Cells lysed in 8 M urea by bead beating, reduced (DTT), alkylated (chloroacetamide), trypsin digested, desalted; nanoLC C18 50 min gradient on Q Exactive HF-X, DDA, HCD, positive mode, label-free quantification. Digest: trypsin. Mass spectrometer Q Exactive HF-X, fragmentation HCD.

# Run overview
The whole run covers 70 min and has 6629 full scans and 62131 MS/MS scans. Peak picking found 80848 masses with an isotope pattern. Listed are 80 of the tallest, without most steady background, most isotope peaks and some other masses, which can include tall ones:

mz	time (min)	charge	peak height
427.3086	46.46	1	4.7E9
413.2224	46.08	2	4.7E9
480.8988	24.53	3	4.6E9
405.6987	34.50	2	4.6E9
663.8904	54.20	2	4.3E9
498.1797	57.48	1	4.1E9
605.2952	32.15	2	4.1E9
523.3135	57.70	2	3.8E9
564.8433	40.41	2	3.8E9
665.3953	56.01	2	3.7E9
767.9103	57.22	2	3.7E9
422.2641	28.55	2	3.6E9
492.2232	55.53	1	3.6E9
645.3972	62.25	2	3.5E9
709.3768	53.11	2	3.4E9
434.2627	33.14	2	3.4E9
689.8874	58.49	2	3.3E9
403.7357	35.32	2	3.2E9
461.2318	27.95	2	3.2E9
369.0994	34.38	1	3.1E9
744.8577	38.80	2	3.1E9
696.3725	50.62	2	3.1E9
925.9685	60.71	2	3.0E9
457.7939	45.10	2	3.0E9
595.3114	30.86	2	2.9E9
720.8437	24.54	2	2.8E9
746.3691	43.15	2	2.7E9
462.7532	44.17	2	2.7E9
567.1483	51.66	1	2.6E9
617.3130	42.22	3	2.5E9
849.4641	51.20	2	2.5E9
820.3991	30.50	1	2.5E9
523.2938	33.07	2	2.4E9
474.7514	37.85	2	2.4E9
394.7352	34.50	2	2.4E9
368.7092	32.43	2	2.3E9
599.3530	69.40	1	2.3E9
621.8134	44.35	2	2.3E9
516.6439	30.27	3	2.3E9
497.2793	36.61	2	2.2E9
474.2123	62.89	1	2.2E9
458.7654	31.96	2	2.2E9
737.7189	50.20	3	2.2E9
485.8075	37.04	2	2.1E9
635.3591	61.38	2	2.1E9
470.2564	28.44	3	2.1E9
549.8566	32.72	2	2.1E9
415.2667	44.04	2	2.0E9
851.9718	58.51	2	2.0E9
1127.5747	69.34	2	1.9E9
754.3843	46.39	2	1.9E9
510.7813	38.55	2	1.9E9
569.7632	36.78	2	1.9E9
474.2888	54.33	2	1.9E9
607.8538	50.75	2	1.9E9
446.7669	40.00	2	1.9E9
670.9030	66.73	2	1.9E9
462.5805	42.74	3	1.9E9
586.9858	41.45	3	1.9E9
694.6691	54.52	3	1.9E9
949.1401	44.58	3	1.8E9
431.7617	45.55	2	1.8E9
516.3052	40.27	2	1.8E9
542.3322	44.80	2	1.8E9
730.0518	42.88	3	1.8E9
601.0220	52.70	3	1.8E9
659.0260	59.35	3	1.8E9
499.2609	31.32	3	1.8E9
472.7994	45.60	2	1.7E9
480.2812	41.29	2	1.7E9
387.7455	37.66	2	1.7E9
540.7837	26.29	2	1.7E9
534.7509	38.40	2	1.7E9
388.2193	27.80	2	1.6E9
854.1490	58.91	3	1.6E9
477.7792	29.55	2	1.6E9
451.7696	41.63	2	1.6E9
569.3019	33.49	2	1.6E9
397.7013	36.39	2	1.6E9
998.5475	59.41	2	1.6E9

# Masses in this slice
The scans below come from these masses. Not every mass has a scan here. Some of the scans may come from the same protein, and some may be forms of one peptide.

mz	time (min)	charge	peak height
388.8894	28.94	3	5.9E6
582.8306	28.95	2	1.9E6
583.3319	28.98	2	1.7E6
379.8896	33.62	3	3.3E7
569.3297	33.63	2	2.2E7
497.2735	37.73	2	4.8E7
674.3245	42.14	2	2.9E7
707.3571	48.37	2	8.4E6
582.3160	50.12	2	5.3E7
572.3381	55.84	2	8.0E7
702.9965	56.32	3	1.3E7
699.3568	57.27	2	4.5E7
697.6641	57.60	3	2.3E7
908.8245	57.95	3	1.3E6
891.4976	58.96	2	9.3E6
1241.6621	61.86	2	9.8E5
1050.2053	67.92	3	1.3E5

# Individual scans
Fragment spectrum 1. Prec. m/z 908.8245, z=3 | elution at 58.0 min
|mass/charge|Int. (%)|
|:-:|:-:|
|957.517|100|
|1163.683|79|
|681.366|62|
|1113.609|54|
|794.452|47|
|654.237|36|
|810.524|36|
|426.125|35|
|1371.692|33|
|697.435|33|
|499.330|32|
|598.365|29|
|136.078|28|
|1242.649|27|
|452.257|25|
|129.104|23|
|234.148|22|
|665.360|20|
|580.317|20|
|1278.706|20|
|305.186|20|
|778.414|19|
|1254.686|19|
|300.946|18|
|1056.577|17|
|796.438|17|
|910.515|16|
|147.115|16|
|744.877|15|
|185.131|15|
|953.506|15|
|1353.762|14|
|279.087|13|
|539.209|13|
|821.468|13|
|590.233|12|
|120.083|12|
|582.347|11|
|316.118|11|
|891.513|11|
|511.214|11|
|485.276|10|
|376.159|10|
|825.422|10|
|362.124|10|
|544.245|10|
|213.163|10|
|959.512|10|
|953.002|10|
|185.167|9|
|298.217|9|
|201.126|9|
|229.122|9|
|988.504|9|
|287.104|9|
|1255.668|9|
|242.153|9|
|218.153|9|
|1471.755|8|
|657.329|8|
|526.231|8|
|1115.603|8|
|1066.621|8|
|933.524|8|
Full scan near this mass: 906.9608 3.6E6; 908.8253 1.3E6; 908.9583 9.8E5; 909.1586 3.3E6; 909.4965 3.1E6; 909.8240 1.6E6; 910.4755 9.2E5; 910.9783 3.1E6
ID: NKELIVIGGGDSAVEEGVYLTQFASK
P(correct): 0.99
Close rivals: none
Protein: Thioredoxin reductase (trxB, A0AAW9K8Y7)
Matched peaks:
120.083,imm. F
129.104,y1-H2O+
136.078,imm. Y
147.115,y1+
185.167,int IV-CO
201.126,int VE-CO
213.163,int IV
229.122,int VE
234.148,y2+
287.104,int GGGD
305.186,y3+
316.118,int EEG
452.257,y4+
485.276,b4+
580.317,y5+
598.365,b5+
681.366,y6+
697.435,b6+
794.452,y7+
810.524,b7+
957.517,y8+
1113.609,y10+
1242.649,y11+
1254.686,b13+
1353.762,b14+
1371.692,y12+

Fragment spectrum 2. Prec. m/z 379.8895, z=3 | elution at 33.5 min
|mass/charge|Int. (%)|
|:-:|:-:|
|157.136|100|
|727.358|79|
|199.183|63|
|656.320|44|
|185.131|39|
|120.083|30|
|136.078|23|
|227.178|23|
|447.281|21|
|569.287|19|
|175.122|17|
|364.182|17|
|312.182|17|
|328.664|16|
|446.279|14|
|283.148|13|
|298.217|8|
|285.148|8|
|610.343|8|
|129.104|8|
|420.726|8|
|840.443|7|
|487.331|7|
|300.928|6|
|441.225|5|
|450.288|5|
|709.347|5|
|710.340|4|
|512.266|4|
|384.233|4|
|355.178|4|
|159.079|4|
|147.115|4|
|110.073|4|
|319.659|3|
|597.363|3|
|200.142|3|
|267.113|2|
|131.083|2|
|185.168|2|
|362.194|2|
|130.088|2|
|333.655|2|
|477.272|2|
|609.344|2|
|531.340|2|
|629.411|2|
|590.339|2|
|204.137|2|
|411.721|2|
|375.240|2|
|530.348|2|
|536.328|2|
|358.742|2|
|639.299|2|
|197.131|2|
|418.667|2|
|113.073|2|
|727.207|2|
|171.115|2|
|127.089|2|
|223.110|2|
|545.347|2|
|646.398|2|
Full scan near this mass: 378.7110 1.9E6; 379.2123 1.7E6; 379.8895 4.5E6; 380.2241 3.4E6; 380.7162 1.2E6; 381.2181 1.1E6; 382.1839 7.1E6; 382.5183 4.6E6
ID: AIIIASGAEHR
P(correct): 0.99
Close rivals: none
Protein: Thioredoxin reductase (trxB, A0AAW9K8Y7)
Matched peaks:
110.073,imm. H
131.083,int AS-CO
157.136,a2+
159.079,int AS
175.122,y1+
185.131,b2+
199.183,int II-CO
227.178,int II
267.113,int EH
285.148,y5++
298.217,b3+
312.182,y2+
319.659,y6-H2O++
328.664,y6++
355.178,y7-H2O++
364.182,y7++
411.721,y8-H2O++
420.726,y8++
441.225,y3+
477.272,y9++
512.266,y4+
569.287,y5+
639.299,y6-NH3+
656.320,y6+
709.347,y7-H2O+
727.358,y7+
840.443,y8+

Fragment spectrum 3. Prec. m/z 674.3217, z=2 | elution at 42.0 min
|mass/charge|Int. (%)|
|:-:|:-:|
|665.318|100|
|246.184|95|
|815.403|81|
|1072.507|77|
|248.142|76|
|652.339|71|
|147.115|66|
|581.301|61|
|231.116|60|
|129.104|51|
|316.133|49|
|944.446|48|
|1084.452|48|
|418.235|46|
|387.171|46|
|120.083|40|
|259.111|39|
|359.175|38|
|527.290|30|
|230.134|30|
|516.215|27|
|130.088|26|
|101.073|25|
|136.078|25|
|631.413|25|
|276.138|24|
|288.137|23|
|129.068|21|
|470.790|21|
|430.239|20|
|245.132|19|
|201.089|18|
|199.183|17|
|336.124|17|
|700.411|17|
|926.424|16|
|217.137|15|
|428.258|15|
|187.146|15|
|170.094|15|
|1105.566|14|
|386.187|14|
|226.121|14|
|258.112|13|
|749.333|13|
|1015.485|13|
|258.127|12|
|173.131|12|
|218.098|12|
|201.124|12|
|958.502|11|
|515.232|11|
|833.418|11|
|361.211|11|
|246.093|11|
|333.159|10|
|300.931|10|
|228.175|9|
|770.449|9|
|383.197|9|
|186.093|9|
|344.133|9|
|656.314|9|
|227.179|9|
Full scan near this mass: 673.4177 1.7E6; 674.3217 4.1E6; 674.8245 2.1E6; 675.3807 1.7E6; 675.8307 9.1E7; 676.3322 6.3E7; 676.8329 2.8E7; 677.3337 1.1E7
ID: QFGAEYAYGDVK
P(correct): 0.99
Close rivals: none
Protein: Thioredoxin reductase (trxB, A0AAW9K8Y7)
Matched peaks:
101.073,a1+
120.083,imm. F
129.068,int GA
129.104,y1-H2O+
130.088,y1-NH3+
136.078,imm. Y
147.115,y1+
201.089,int AE
228.175,y2-H2O+
246.184,y2+
248.142,a2+
258.112,int GAE
258.127,b2-H2O+
259.111,b2-NH3+
276.138,b2+
316.133,b3-NH3+
333.159,b3+
336.124,int YGD
361.211,y3+
386.187,b4-H2O+
387.171,b4-NH3+
418.235,y4+
515.232,b5-H2O+
516.215,b5-NH3+
581.301,y5+
652.339,y6+
665.318,prec-H2O++
749.333,b7-H2O+
815.403,y7+
944.446,y8+
1015.485,y9+
1072.507,y10+
1084.452,b10-H2O+

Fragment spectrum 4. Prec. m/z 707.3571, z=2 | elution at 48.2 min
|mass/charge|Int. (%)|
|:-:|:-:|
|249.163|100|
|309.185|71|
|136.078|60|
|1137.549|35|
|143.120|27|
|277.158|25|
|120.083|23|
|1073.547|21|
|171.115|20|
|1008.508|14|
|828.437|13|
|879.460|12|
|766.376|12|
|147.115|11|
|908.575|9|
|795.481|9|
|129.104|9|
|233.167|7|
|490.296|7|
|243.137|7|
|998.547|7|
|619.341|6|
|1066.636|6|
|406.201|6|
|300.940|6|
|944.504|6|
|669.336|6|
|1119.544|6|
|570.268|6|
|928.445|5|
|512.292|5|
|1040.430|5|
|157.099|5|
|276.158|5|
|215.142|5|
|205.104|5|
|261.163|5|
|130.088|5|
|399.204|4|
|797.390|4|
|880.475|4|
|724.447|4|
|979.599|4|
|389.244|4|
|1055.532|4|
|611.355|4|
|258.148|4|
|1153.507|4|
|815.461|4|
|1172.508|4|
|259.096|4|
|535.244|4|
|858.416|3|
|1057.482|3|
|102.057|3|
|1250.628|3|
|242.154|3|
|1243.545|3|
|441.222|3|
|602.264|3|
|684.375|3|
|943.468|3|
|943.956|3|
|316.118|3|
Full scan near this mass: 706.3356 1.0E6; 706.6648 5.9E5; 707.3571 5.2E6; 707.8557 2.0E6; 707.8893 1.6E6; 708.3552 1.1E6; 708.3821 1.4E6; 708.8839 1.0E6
ID: YIEELM[+15.9949]ETLEK
P(correct): 0.99
Close rivals: none
Protein: Thioredoxin reductase (trxB, A0AAW9K8Y7)
Matched peaks:
102.057,imm. E
129.104,y1-H2O+
130.088,y1-NH3+
136.078,imm. Y
147.115,y1+
215.142,int TL
243.137,int IE
249.163,a2+
258.148,y2-H2O+
259.096,int EE
276.158,y2+
277.158,b2+
389.244,y3+
406.201,b3+
490.296,y4+
535.244,b4+
619.341,y5+
766.376,y6+
815.461,y7-CH4SO+
879.460,y7+
944.504,y8-CH4SO+
1008.508,y8+
1073.547,y9-CH4SO+
1119.544,y9-H2O+
1137.549,y9+
1250.628,y10+
Likely also present: GSGM[+15.9949]SALALVLHDK, 2+, precursor 707.88. Ions: y3+ 399.204, y4+ 512.292, y5+ 611.355, y6+ 724.447, y7+ 795.481, y10+ 1066.636

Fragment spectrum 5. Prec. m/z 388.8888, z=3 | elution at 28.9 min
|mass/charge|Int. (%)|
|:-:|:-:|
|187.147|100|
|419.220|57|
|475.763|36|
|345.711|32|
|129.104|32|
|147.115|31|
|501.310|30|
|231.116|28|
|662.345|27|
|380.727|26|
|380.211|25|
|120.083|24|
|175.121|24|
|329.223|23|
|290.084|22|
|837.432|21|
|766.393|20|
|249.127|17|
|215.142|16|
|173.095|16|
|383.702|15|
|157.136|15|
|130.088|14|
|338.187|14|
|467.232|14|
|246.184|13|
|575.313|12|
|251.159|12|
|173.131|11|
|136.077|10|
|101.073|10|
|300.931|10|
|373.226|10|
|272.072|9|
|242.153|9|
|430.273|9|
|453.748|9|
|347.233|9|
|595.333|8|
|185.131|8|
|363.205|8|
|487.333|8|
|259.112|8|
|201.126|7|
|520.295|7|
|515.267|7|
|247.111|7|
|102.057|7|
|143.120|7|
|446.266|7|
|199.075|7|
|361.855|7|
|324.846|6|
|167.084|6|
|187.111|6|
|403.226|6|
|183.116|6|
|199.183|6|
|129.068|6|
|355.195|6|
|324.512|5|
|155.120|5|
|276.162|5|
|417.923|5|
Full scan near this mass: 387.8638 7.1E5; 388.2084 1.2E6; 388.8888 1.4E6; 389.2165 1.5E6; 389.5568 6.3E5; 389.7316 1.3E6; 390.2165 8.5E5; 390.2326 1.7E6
ID: TIIAGNKEYR
P(correct): 0.99
Close rivals: none
Protein: Thioredoxin reductase (trxB, A0AAW9K8Y7)
Matched peaks:
102.057,imm. E
136.077,imm. Y
175.121,y1+
187.147,a2+
215.142,b2+
242.153,int IAG
338.187,y2+
355.195,y5++
383.702,y6++
419.220,y7++
467.232,y3+
475.763,y8++
595.333,y4+
766.393,y6+
837.432,y7+

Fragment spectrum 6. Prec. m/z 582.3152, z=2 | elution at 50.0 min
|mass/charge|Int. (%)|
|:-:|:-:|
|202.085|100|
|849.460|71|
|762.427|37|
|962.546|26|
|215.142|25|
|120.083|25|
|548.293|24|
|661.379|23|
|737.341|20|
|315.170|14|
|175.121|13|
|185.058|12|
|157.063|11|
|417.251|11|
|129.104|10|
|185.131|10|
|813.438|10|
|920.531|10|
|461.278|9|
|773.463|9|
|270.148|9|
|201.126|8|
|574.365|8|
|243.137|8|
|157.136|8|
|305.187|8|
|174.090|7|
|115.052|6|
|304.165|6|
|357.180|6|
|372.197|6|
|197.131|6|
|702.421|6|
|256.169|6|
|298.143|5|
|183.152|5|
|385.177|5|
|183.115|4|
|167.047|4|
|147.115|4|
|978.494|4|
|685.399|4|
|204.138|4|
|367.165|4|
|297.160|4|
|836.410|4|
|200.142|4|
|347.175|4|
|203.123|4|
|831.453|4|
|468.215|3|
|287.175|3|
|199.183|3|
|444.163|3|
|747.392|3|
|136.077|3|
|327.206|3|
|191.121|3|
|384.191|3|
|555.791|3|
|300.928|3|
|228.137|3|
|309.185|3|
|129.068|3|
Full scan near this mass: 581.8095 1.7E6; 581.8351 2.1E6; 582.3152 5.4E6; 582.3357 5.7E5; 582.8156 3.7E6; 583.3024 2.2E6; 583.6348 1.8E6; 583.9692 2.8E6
ID: SNLSTLMLER
P(correct): 0.99
Close rivals: none
Protein: Thioredoxin reductase (trxB, A0AAW9K8Y7)
Matched peaks:
174.090,a2+
175.121,y1+
183.115,int LS-H2O
185.058,b2-NH3+
197.131,int TL-H2O
200.142,int NL-CO
201.126,int LS
202.085,b2+
215.142,int TL
228.137,int NL
287.175,a3+
297.160,b3-H2O+
298.143,b3-NH3+
304.165,y2+
315.170,b3+
384.191,b4-H2O+
385.177,b4-NH3+
417.251,y3+
548.293,y4+
661.379,y5+
762.427,y6+
831.453,y7-H2O+
849.460,y7+
962.546,y8+
Likely also present: EIFAQLGVTGK, 2+, precursor 581.84. Ions: y1+ 147.115, y2+ 204.138, b2+ 243.137, y3+ 305.187, y5+ 461.278, y6+ 574.365, y7+ 702.421, y8+ 773.463, y9+ 920.531

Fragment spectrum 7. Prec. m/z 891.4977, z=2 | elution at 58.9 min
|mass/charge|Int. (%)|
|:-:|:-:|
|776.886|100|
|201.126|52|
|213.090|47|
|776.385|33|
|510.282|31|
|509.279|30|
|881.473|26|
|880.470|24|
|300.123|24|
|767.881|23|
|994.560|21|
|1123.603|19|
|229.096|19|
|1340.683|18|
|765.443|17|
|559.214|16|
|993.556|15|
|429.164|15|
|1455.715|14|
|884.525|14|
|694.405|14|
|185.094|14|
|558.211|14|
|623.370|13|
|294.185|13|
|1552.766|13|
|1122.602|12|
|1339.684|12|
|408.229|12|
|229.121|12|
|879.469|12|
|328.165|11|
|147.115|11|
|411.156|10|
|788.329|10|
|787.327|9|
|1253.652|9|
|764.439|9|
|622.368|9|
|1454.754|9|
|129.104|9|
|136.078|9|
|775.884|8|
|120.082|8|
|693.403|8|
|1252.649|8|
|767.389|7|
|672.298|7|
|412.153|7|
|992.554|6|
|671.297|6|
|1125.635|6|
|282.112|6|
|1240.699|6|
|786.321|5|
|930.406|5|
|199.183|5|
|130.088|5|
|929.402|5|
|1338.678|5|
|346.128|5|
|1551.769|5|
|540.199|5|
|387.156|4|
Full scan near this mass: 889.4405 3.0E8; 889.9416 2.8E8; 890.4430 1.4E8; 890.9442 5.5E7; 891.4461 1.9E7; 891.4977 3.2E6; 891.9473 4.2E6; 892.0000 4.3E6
ID: unidentified

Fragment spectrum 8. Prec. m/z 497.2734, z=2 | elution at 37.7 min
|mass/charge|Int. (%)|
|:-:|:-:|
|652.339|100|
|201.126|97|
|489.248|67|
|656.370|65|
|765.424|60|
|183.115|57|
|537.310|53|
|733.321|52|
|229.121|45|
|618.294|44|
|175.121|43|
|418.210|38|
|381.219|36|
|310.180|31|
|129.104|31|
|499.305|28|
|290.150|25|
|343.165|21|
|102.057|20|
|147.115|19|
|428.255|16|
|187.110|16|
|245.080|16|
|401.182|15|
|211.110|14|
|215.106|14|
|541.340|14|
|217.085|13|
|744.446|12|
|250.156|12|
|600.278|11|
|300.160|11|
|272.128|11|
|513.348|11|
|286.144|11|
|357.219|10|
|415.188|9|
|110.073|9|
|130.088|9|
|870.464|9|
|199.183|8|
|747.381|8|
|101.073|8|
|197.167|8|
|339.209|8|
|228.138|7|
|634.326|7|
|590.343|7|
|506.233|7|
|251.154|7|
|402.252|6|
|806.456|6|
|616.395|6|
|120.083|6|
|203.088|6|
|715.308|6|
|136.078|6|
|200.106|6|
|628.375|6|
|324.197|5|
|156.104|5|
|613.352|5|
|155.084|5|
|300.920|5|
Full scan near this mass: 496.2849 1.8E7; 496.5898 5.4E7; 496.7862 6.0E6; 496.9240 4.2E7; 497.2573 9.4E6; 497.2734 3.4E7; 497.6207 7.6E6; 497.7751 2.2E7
ID: EVIDGVAYK
P(correct): 0.99
Close rivals: none
Protein: Thioredoxin reductase (trxB, A0AAW9K8Y7)
Matched peaks:
102.057,a1+
129.104,y1-H2O+
130.088,y1-NH3+
136.078,imm. Y
147.115,y1+
201.126,a2+
211.110,b2-H2O+
228.138,int GVA
229.121,b2+
272.128,int DGV
286.144,int IDG
310.180,y2+
324.197,b3-H2O+
343.165,int DGVA
381.219,y3+
537.310,y5+
634.326,y6-H2O+
652.339,y6+
765.424,y7+

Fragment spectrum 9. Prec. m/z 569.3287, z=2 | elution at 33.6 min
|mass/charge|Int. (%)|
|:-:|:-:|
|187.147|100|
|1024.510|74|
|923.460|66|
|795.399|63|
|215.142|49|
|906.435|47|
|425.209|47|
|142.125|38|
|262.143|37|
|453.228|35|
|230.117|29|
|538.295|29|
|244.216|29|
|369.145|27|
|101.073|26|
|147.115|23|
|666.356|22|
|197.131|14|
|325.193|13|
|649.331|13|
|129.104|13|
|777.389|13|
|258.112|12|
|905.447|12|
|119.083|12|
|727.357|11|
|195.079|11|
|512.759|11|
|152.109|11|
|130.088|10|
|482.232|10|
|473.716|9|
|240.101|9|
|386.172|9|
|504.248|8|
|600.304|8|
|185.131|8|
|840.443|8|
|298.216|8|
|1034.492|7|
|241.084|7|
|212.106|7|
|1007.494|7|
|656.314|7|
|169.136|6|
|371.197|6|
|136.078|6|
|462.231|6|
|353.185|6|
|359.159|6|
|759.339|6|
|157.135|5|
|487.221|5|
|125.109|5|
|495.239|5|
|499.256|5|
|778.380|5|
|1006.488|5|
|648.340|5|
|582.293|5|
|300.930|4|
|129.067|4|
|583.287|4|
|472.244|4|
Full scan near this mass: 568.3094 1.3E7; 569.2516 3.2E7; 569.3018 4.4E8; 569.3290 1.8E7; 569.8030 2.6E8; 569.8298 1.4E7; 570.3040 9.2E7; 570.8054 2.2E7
Same neutral mass as scan 2, in a different charge state and at about the same time. Recurring here: scan 2's b2+, b3+, y6+, y7+ and y8+.
ID: AIIIASGAEHR
P(correct): 0.90
Close rivals: none
Protein: Thioredoxin reductase (trxB, A0AAW9K8Y7)
Matched peaks:
157.135,a2+
185.131,b2+
298.216,b3+
495.239,y4-NH3+
656.314,y6+
727.357,y7+
840.443,y8+
Likely also present: ITQEQLYDK, 2+, precursor 569.30. Ions: y1+ 147.115, b2+ 215.142, y2+ 262.143, y3+ 425.209, b4+ 472.244, y4+ 538.295, b5+ 600.304, y5+ 666.356, y6+ 795.399, y7+ 923.460, y8+ 1024.510

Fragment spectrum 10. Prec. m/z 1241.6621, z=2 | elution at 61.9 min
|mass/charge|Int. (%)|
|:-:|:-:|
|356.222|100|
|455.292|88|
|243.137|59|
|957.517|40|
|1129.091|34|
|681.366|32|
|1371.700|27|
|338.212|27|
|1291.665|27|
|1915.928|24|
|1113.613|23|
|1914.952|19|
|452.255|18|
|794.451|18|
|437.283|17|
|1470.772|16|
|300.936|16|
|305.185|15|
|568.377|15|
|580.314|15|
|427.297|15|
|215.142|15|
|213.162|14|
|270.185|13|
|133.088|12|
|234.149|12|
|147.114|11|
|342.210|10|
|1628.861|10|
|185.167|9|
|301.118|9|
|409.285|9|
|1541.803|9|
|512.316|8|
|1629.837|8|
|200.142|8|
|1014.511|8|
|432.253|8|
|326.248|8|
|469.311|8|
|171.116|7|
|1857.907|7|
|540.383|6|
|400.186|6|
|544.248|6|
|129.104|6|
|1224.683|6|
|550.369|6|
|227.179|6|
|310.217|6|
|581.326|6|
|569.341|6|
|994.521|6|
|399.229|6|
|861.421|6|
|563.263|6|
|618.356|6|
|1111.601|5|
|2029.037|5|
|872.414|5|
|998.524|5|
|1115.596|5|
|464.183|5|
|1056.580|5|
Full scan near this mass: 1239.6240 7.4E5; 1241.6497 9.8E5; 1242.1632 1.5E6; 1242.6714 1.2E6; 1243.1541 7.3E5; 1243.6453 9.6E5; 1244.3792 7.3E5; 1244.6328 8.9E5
Against scan 1, this peptide measures about 242.14 Da lighter. Recurring here: scan 1's y3+, y4+, y5+, y6+, y7+, y8+, y10+ and y12+. Shifted by that mass: that scan's b4+ to 243.137 (b2+ here), b5+ to 356.222 (b3+ here), b6+ to 455.292 (b4+ here), b7+ to 568.377 (b5+ here).
ID: ELIVIGGGDSAVEEGVYLTQFASK
P(correct): 0.99
Close rivals: none
Protein: Thioredoxin reductase (trxB, A0AAW9K8Y7)
Matched peaks:
129.104,y1-H2O+
147.114,y1+
171.116,int IG
185.167,int IV-CO
213.162,int IV
215.142,a2+
227.179,int LI
234.149,y2+
243.137,b2+
270.185,int VIG
305.185,y3+
326.248,int LIV
338.212,b3-H2O+
356.222,b3+
427.297,a4+
437.283,b4-H2O+
452.255,y4+
455.292,b4+
540.383,a5+
550.369,b5-H2O+
568.377,b5+
580.314,y5+
681.366,y6+
794.451,y7+
957.517,y8+
1014.511,y20++
1056.580,y9+
1113.613,y10+
1371.700,y12+
1470.772,y13+
1541.803,y14+
1857.907,y18+

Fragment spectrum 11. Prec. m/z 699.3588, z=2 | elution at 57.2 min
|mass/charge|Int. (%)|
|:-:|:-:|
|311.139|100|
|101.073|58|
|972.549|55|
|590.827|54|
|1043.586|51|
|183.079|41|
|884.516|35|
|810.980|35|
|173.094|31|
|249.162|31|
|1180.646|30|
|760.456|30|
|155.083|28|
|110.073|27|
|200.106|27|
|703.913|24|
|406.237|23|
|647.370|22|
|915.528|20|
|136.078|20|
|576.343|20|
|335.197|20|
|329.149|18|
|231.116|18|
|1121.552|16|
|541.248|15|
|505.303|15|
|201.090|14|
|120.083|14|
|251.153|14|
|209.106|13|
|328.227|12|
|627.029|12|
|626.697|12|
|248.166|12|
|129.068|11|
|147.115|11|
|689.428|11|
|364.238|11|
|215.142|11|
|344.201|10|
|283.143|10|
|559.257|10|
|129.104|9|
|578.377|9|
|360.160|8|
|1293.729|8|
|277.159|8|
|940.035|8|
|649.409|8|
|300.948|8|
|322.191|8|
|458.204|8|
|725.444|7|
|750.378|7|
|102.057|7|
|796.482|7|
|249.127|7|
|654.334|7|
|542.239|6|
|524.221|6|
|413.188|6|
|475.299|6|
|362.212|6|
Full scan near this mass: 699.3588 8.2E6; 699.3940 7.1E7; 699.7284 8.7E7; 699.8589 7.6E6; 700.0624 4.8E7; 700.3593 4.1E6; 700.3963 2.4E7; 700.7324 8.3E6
Compared with scan 4, the neutral mass is about 16.00 Da lighter. Recurring here: that scan's b2+ and y1+. Moved by the same mass: scan 4's y6+ to 750.378, y9+ to 1121.552.
ID: YIEELMETLEK
P(correct): 0.90
Close rivals: none
Protein: Thioredoxin reductase (trxB, A0AAW9K8Y7)
Matched peaks:
136.078,imm. Y
147.115,y1+
249.162,a2+
277.159,b2+
750.378,y6+
1121.552,y9+

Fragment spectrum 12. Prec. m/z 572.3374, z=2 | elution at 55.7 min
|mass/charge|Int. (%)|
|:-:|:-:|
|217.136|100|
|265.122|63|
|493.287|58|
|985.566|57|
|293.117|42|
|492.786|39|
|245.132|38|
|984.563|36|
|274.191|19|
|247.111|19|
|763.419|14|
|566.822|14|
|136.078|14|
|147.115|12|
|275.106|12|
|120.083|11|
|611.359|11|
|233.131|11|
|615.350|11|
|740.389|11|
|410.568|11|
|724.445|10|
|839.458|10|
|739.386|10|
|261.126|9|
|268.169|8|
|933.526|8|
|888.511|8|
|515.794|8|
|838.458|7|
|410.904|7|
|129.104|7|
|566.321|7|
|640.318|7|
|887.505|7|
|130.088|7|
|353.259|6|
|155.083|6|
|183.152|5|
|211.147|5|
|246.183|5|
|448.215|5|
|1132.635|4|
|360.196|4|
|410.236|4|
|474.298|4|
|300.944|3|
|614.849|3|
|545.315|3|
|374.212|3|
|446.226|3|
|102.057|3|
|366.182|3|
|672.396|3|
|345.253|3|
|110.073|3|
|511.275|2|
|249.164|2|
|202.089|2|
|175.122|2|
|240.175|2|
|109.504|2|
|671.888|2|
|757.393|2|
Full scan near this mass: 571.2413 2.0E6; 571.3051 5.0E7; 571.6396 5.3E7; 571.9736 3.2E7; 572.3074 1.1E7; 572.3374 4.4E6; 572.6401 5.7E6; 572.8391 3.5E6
ID: LPGIFAVGDVR
P(correct): 0.65
Close rivals: IPGIFAVGDVR 0.25
The I/L forms fit the peaks equally well.
Protein: Thioredoxin reductase (trxB, A0AAW9K8Y7)
Matched peaks under the best match:
120.083,imm. F
175.122,y1+
183.152,a2+
211.147,b2+
240.175,a3+
268.169,b3+
274.191,y2+
515.794,y10++
545.315,y5+
763.419,y7+
933.526,y9+

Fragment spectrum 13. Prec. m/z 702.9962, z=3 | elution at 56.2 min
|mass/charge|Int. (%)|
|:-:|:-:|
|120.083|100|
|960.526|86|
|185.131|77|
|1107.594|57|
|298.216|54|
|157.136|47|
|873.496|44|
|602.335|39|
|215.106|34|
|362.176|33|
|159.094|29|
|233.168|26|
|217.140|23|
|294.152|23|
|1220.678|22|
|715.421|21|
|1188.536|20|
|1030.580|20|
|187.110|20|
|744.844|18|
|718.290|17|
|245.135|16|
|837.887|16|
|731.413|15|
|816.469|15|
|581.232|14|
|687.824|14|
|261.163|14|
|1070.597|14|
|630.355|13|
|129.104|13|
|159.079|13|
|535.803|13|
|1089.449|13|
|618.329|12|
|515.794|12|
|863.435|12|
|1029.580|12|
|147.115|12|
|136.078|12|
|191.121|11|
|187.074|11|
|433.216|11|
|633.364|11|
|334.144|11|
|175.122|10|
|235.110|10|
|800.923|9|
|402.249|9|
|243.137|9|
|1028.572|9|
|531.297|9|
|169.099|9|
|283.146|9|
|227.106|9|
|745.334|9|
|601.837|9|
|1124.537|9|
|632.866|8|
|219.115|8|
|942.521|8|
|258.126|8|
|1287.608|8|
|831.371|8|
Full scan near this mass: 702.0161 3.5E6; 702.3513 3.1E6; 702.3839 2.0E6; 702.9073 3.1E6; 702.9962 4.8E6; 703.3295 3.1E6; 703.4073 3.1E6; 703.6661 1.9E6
ID: VDFAWNSVVEEIHGDDM[+15.9949]K
P(correct): 0.99
Close rivals: none
Protein: Thioredoxin reductase (trxB, A0AAW9K8Y7)
Matched peaks:
120.083,imm. F
129.104,y1-H2O+
147.115,y1+
159.094,imm. W
187.110,a2+
215.106,b2+
294.152,y2+
334.144,int DFA
362.176,b3+
433.216,b4+
581.232,y5+
687.824,y12++
718.290,y6+
744.844,y13++
831.371,y7+
837.887,y14++
1124.537,y10-CH4SO+
1188.536,y10+
1287.608,y11+
Likely also present: AILFSGTIAENLR, 2+, precursor 702.91. Ions: y1+ 175.122, b2+ 185.131, b3+ 298.216, y3+ 402.249, y4+ 531.297, y5+ 602.335, y6+ 715.421, y7+ 816.469, y8+ 873.496, y9+ 960.526, y10+ 1107.594, y11+ 1220.678

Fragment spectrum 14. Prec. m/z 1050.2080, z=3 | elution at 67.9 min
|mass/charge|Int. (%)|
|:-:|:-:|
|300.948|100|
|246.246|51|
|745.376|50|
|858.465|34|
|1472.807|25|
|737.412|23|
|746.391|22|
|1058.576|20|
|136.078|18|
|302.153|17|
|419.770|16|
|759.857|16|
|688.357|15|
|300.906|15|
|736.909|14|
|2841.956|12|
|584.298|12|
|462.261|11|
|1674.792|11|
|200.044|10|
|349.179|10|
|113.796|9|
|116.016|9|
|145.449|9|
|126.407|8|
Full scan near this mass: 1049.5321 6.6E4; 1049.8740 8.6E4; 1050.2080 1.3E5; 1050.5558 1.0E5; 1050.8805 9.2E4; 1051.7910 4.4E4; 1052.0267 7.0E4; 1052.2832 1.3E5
ID: GVPGGQMINTAEIENYPGFLSILGPELSDK with an M+2 precursor
P(correct): 0.40
Close rivals: GVPGGQMINTAEIEN[+0.9840]YPGFLSILGPELSDK with an M+1 precursor 0.10; GVPGGQMIN[+0.9840]TAEIENYPGFLSILGPELSDK with an M+1 precursor 0.10; none of these 0.40
A deamidated peptide is hard to tell from a heavier isotope of the unmodified one.
Protein: Thioredoxin reductase (trxB, A0AAW9K8Y7), if the peptide is right
Matched peaks under the best match:
136.078,imm. Y
302.153,int PGF
349.179,y3+
462.261,y4+
688.357,y6+
736.909,y14++
737.412,y14++ M+1
745.376,y7+
858.465,y8+
1058.576,y10+
1472.807,y14+
1674.792,b16+

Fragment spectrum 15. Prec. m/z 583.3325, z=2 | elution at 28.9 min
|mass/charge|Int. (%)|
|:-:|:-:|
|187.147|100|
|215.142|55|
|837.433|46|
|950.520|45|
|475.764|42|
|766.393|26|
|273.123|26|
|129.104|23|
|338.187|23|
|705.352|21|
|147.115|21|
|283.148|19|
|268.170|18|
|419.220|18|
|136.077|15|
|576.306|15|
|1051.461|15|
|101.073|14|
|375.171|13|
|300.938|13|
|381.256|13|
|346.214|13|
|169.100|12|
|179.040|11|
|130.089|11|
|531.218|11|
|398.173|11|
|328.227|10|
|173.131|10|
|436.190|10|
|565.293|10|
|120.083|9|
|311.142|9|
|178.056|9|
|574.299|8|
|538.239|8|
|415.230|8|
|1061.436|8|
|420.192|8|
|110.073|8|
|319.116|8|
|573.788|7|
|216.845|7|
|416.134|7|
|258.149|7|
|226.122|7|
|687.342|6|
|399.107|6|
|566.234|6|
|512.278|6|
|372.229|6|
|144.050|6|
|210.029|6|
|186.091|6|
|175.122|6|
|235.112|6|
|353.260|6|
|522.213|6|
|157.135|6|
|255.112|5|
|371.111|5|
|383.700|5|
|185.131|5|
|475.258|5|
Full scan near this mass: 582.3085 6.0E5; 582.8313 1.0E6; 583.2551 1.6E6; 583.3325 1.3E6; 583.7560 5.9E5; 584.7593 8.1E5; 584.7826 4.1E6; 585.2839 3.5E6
ID: TIIAGNKEYR with an M+1 precursor
P(correct): 0.98
Close rivals: none
Protein: Thioredoxin reductase (trxB, A0AAW9K8Y7)
Matched peaks:
136.077,imm. Y
157.135,int IA-CO
175.122,y1+
185.131,int IA
187.147,a2+
215.142,b2+
258.149,int KE
328.227,b3+
338.187,y2+
381.256,b4-H2O+
383.700,y6++
419.220,y7++
475.764,y8++
766.393,y6+
837.433,y7+
950.520,y8+

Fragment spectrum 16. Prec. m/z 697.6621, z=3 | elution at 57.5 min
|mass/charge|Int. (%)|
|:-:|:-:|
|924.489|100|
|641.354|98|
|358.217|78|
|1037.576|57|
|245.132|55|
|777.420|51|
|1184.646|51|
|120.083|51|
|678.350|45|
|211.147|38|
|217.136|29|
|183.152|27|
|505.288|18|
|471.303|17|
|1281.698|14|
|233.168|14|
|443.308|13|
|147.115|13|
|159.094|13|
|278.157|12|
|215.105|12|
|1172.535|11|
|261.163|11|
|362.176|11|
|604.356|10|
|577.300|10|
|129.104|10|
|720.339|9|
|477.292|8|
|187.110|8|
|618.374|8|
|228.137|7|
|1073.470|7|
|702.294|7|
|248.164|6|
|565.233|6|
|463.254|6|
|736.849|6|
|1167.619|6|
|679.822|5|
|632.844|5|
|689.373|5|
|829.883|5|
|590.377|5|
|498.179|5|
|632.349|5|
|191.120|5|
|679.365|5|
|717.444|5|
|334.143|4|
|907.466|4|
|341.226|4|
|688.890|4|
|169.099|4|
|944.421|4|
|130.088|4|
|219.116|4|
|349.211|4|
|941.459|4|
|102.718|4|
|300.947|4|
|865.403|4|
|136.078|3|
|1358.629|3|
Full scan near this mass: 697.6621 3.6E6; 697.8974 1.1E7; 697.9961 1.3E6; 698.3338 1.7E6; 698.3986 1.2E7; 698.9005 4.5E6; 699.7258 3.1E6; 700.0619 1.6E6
Compared with scan 13, the neutral mass is about 16.00 Da lighter. The peaks in common include that scan's b2+, b3+ and y1+. Moved by the same mass, divided by the ion's charge: that scan's y2+ to 278.157, y5+ to 565.233, y6+ to 702.294, y10+ to 1172.535, y12++ to 679.822.
ID: VDFAWNSVVEEIHGDDMK
P(correct): 0.99
Close rivals: none
Protein: Thioredoxin reductase (trxB, A0AAW9K8Y7)
Matched peaks:
120.083,imm. F
129.104,y1-H2O+
130.088,y1-NH3+
147.115,y1+
159.094,imm. W
187.110,a2+
215.105,b2+
278.157,y2+
362.176,b3+
565.233,y5+
679.822,y12++
702.294,y6+
736.849,y13++
829.883,y14++
865.403,y15++
944.421,y8+
1073.470,y9+
1172.535,y10+
1358.629,y12+
Likely also present: IPFLFVTNNTTK, 2+, precursor 697.90. Ions: b2+ 211.147, y2+ 248.164, y3+ 349.211, b3+ 358.217, y4+ 463.254, b4+ 471.303, y5+ 577.300, b5+ 618.374, y6+ 678.350, b6+ 717.444, y7+ 777.420, y8+ 924.489, y9+ 1037.576, y10+ 1184.646, y11+ 1281.698

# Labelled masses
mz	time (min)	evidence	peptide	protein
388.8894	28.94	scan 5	TIIAGNKEYR	trxB
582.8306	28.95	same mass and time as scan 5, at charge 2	TIIAGNKEYR	trxB
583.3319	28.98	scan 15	TIIAGNKEYR with an M+1 precursor	trxB
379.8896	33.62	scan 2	AIIIASGAEHR	trxB
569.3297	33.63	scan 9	AIIIASGAEHR	trxB
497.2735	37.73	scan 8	EVIDGVAYK	trxB
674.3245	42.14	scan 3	QFGAEYAYGDVK	trxB
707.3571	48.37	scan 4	YIEELM[+15.9949]ETLEK	trxB
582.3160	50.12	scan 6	SNLSTLMLER	trxB
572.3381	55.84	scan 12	LPGIFAVGDVR (I or L uncertain)	trxB
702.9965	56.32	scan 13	VDFAWNSVVEEIHGDDM[+15.9949]K	trxB
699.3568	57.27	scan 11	YIEELMETLEK	trxB
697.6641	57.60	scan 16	VDFAWNSVVEEIHGDDMK	trxB
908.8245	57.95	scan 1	NKELIVIGGGDSAVEEGVYLTQFASK	trxB
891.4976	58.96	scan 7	unknown	-
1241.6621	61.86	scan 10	ELIVIGGGDSAVEEGVYLTQFASK	trxB
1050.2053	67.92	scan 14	GVPGGQMINTAEIENYPGFLSILGPELSDK with an M+2 precursor (only a guess)	trxB, if the peptide is right

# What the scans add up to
- Scans 1, 2, 3, 4, 5, 6, 8, 9, 10, 11, 12, 13, 15 and 16: 10 peptides of Thioredoxin reductase (trxB, A0AAW9K8Y7). These scans cover residues 29-38, 75-105, 108-118, 146-171, 197-214, 271-281 and 305-315 of its 315 residues. Scan 14 may belong here too.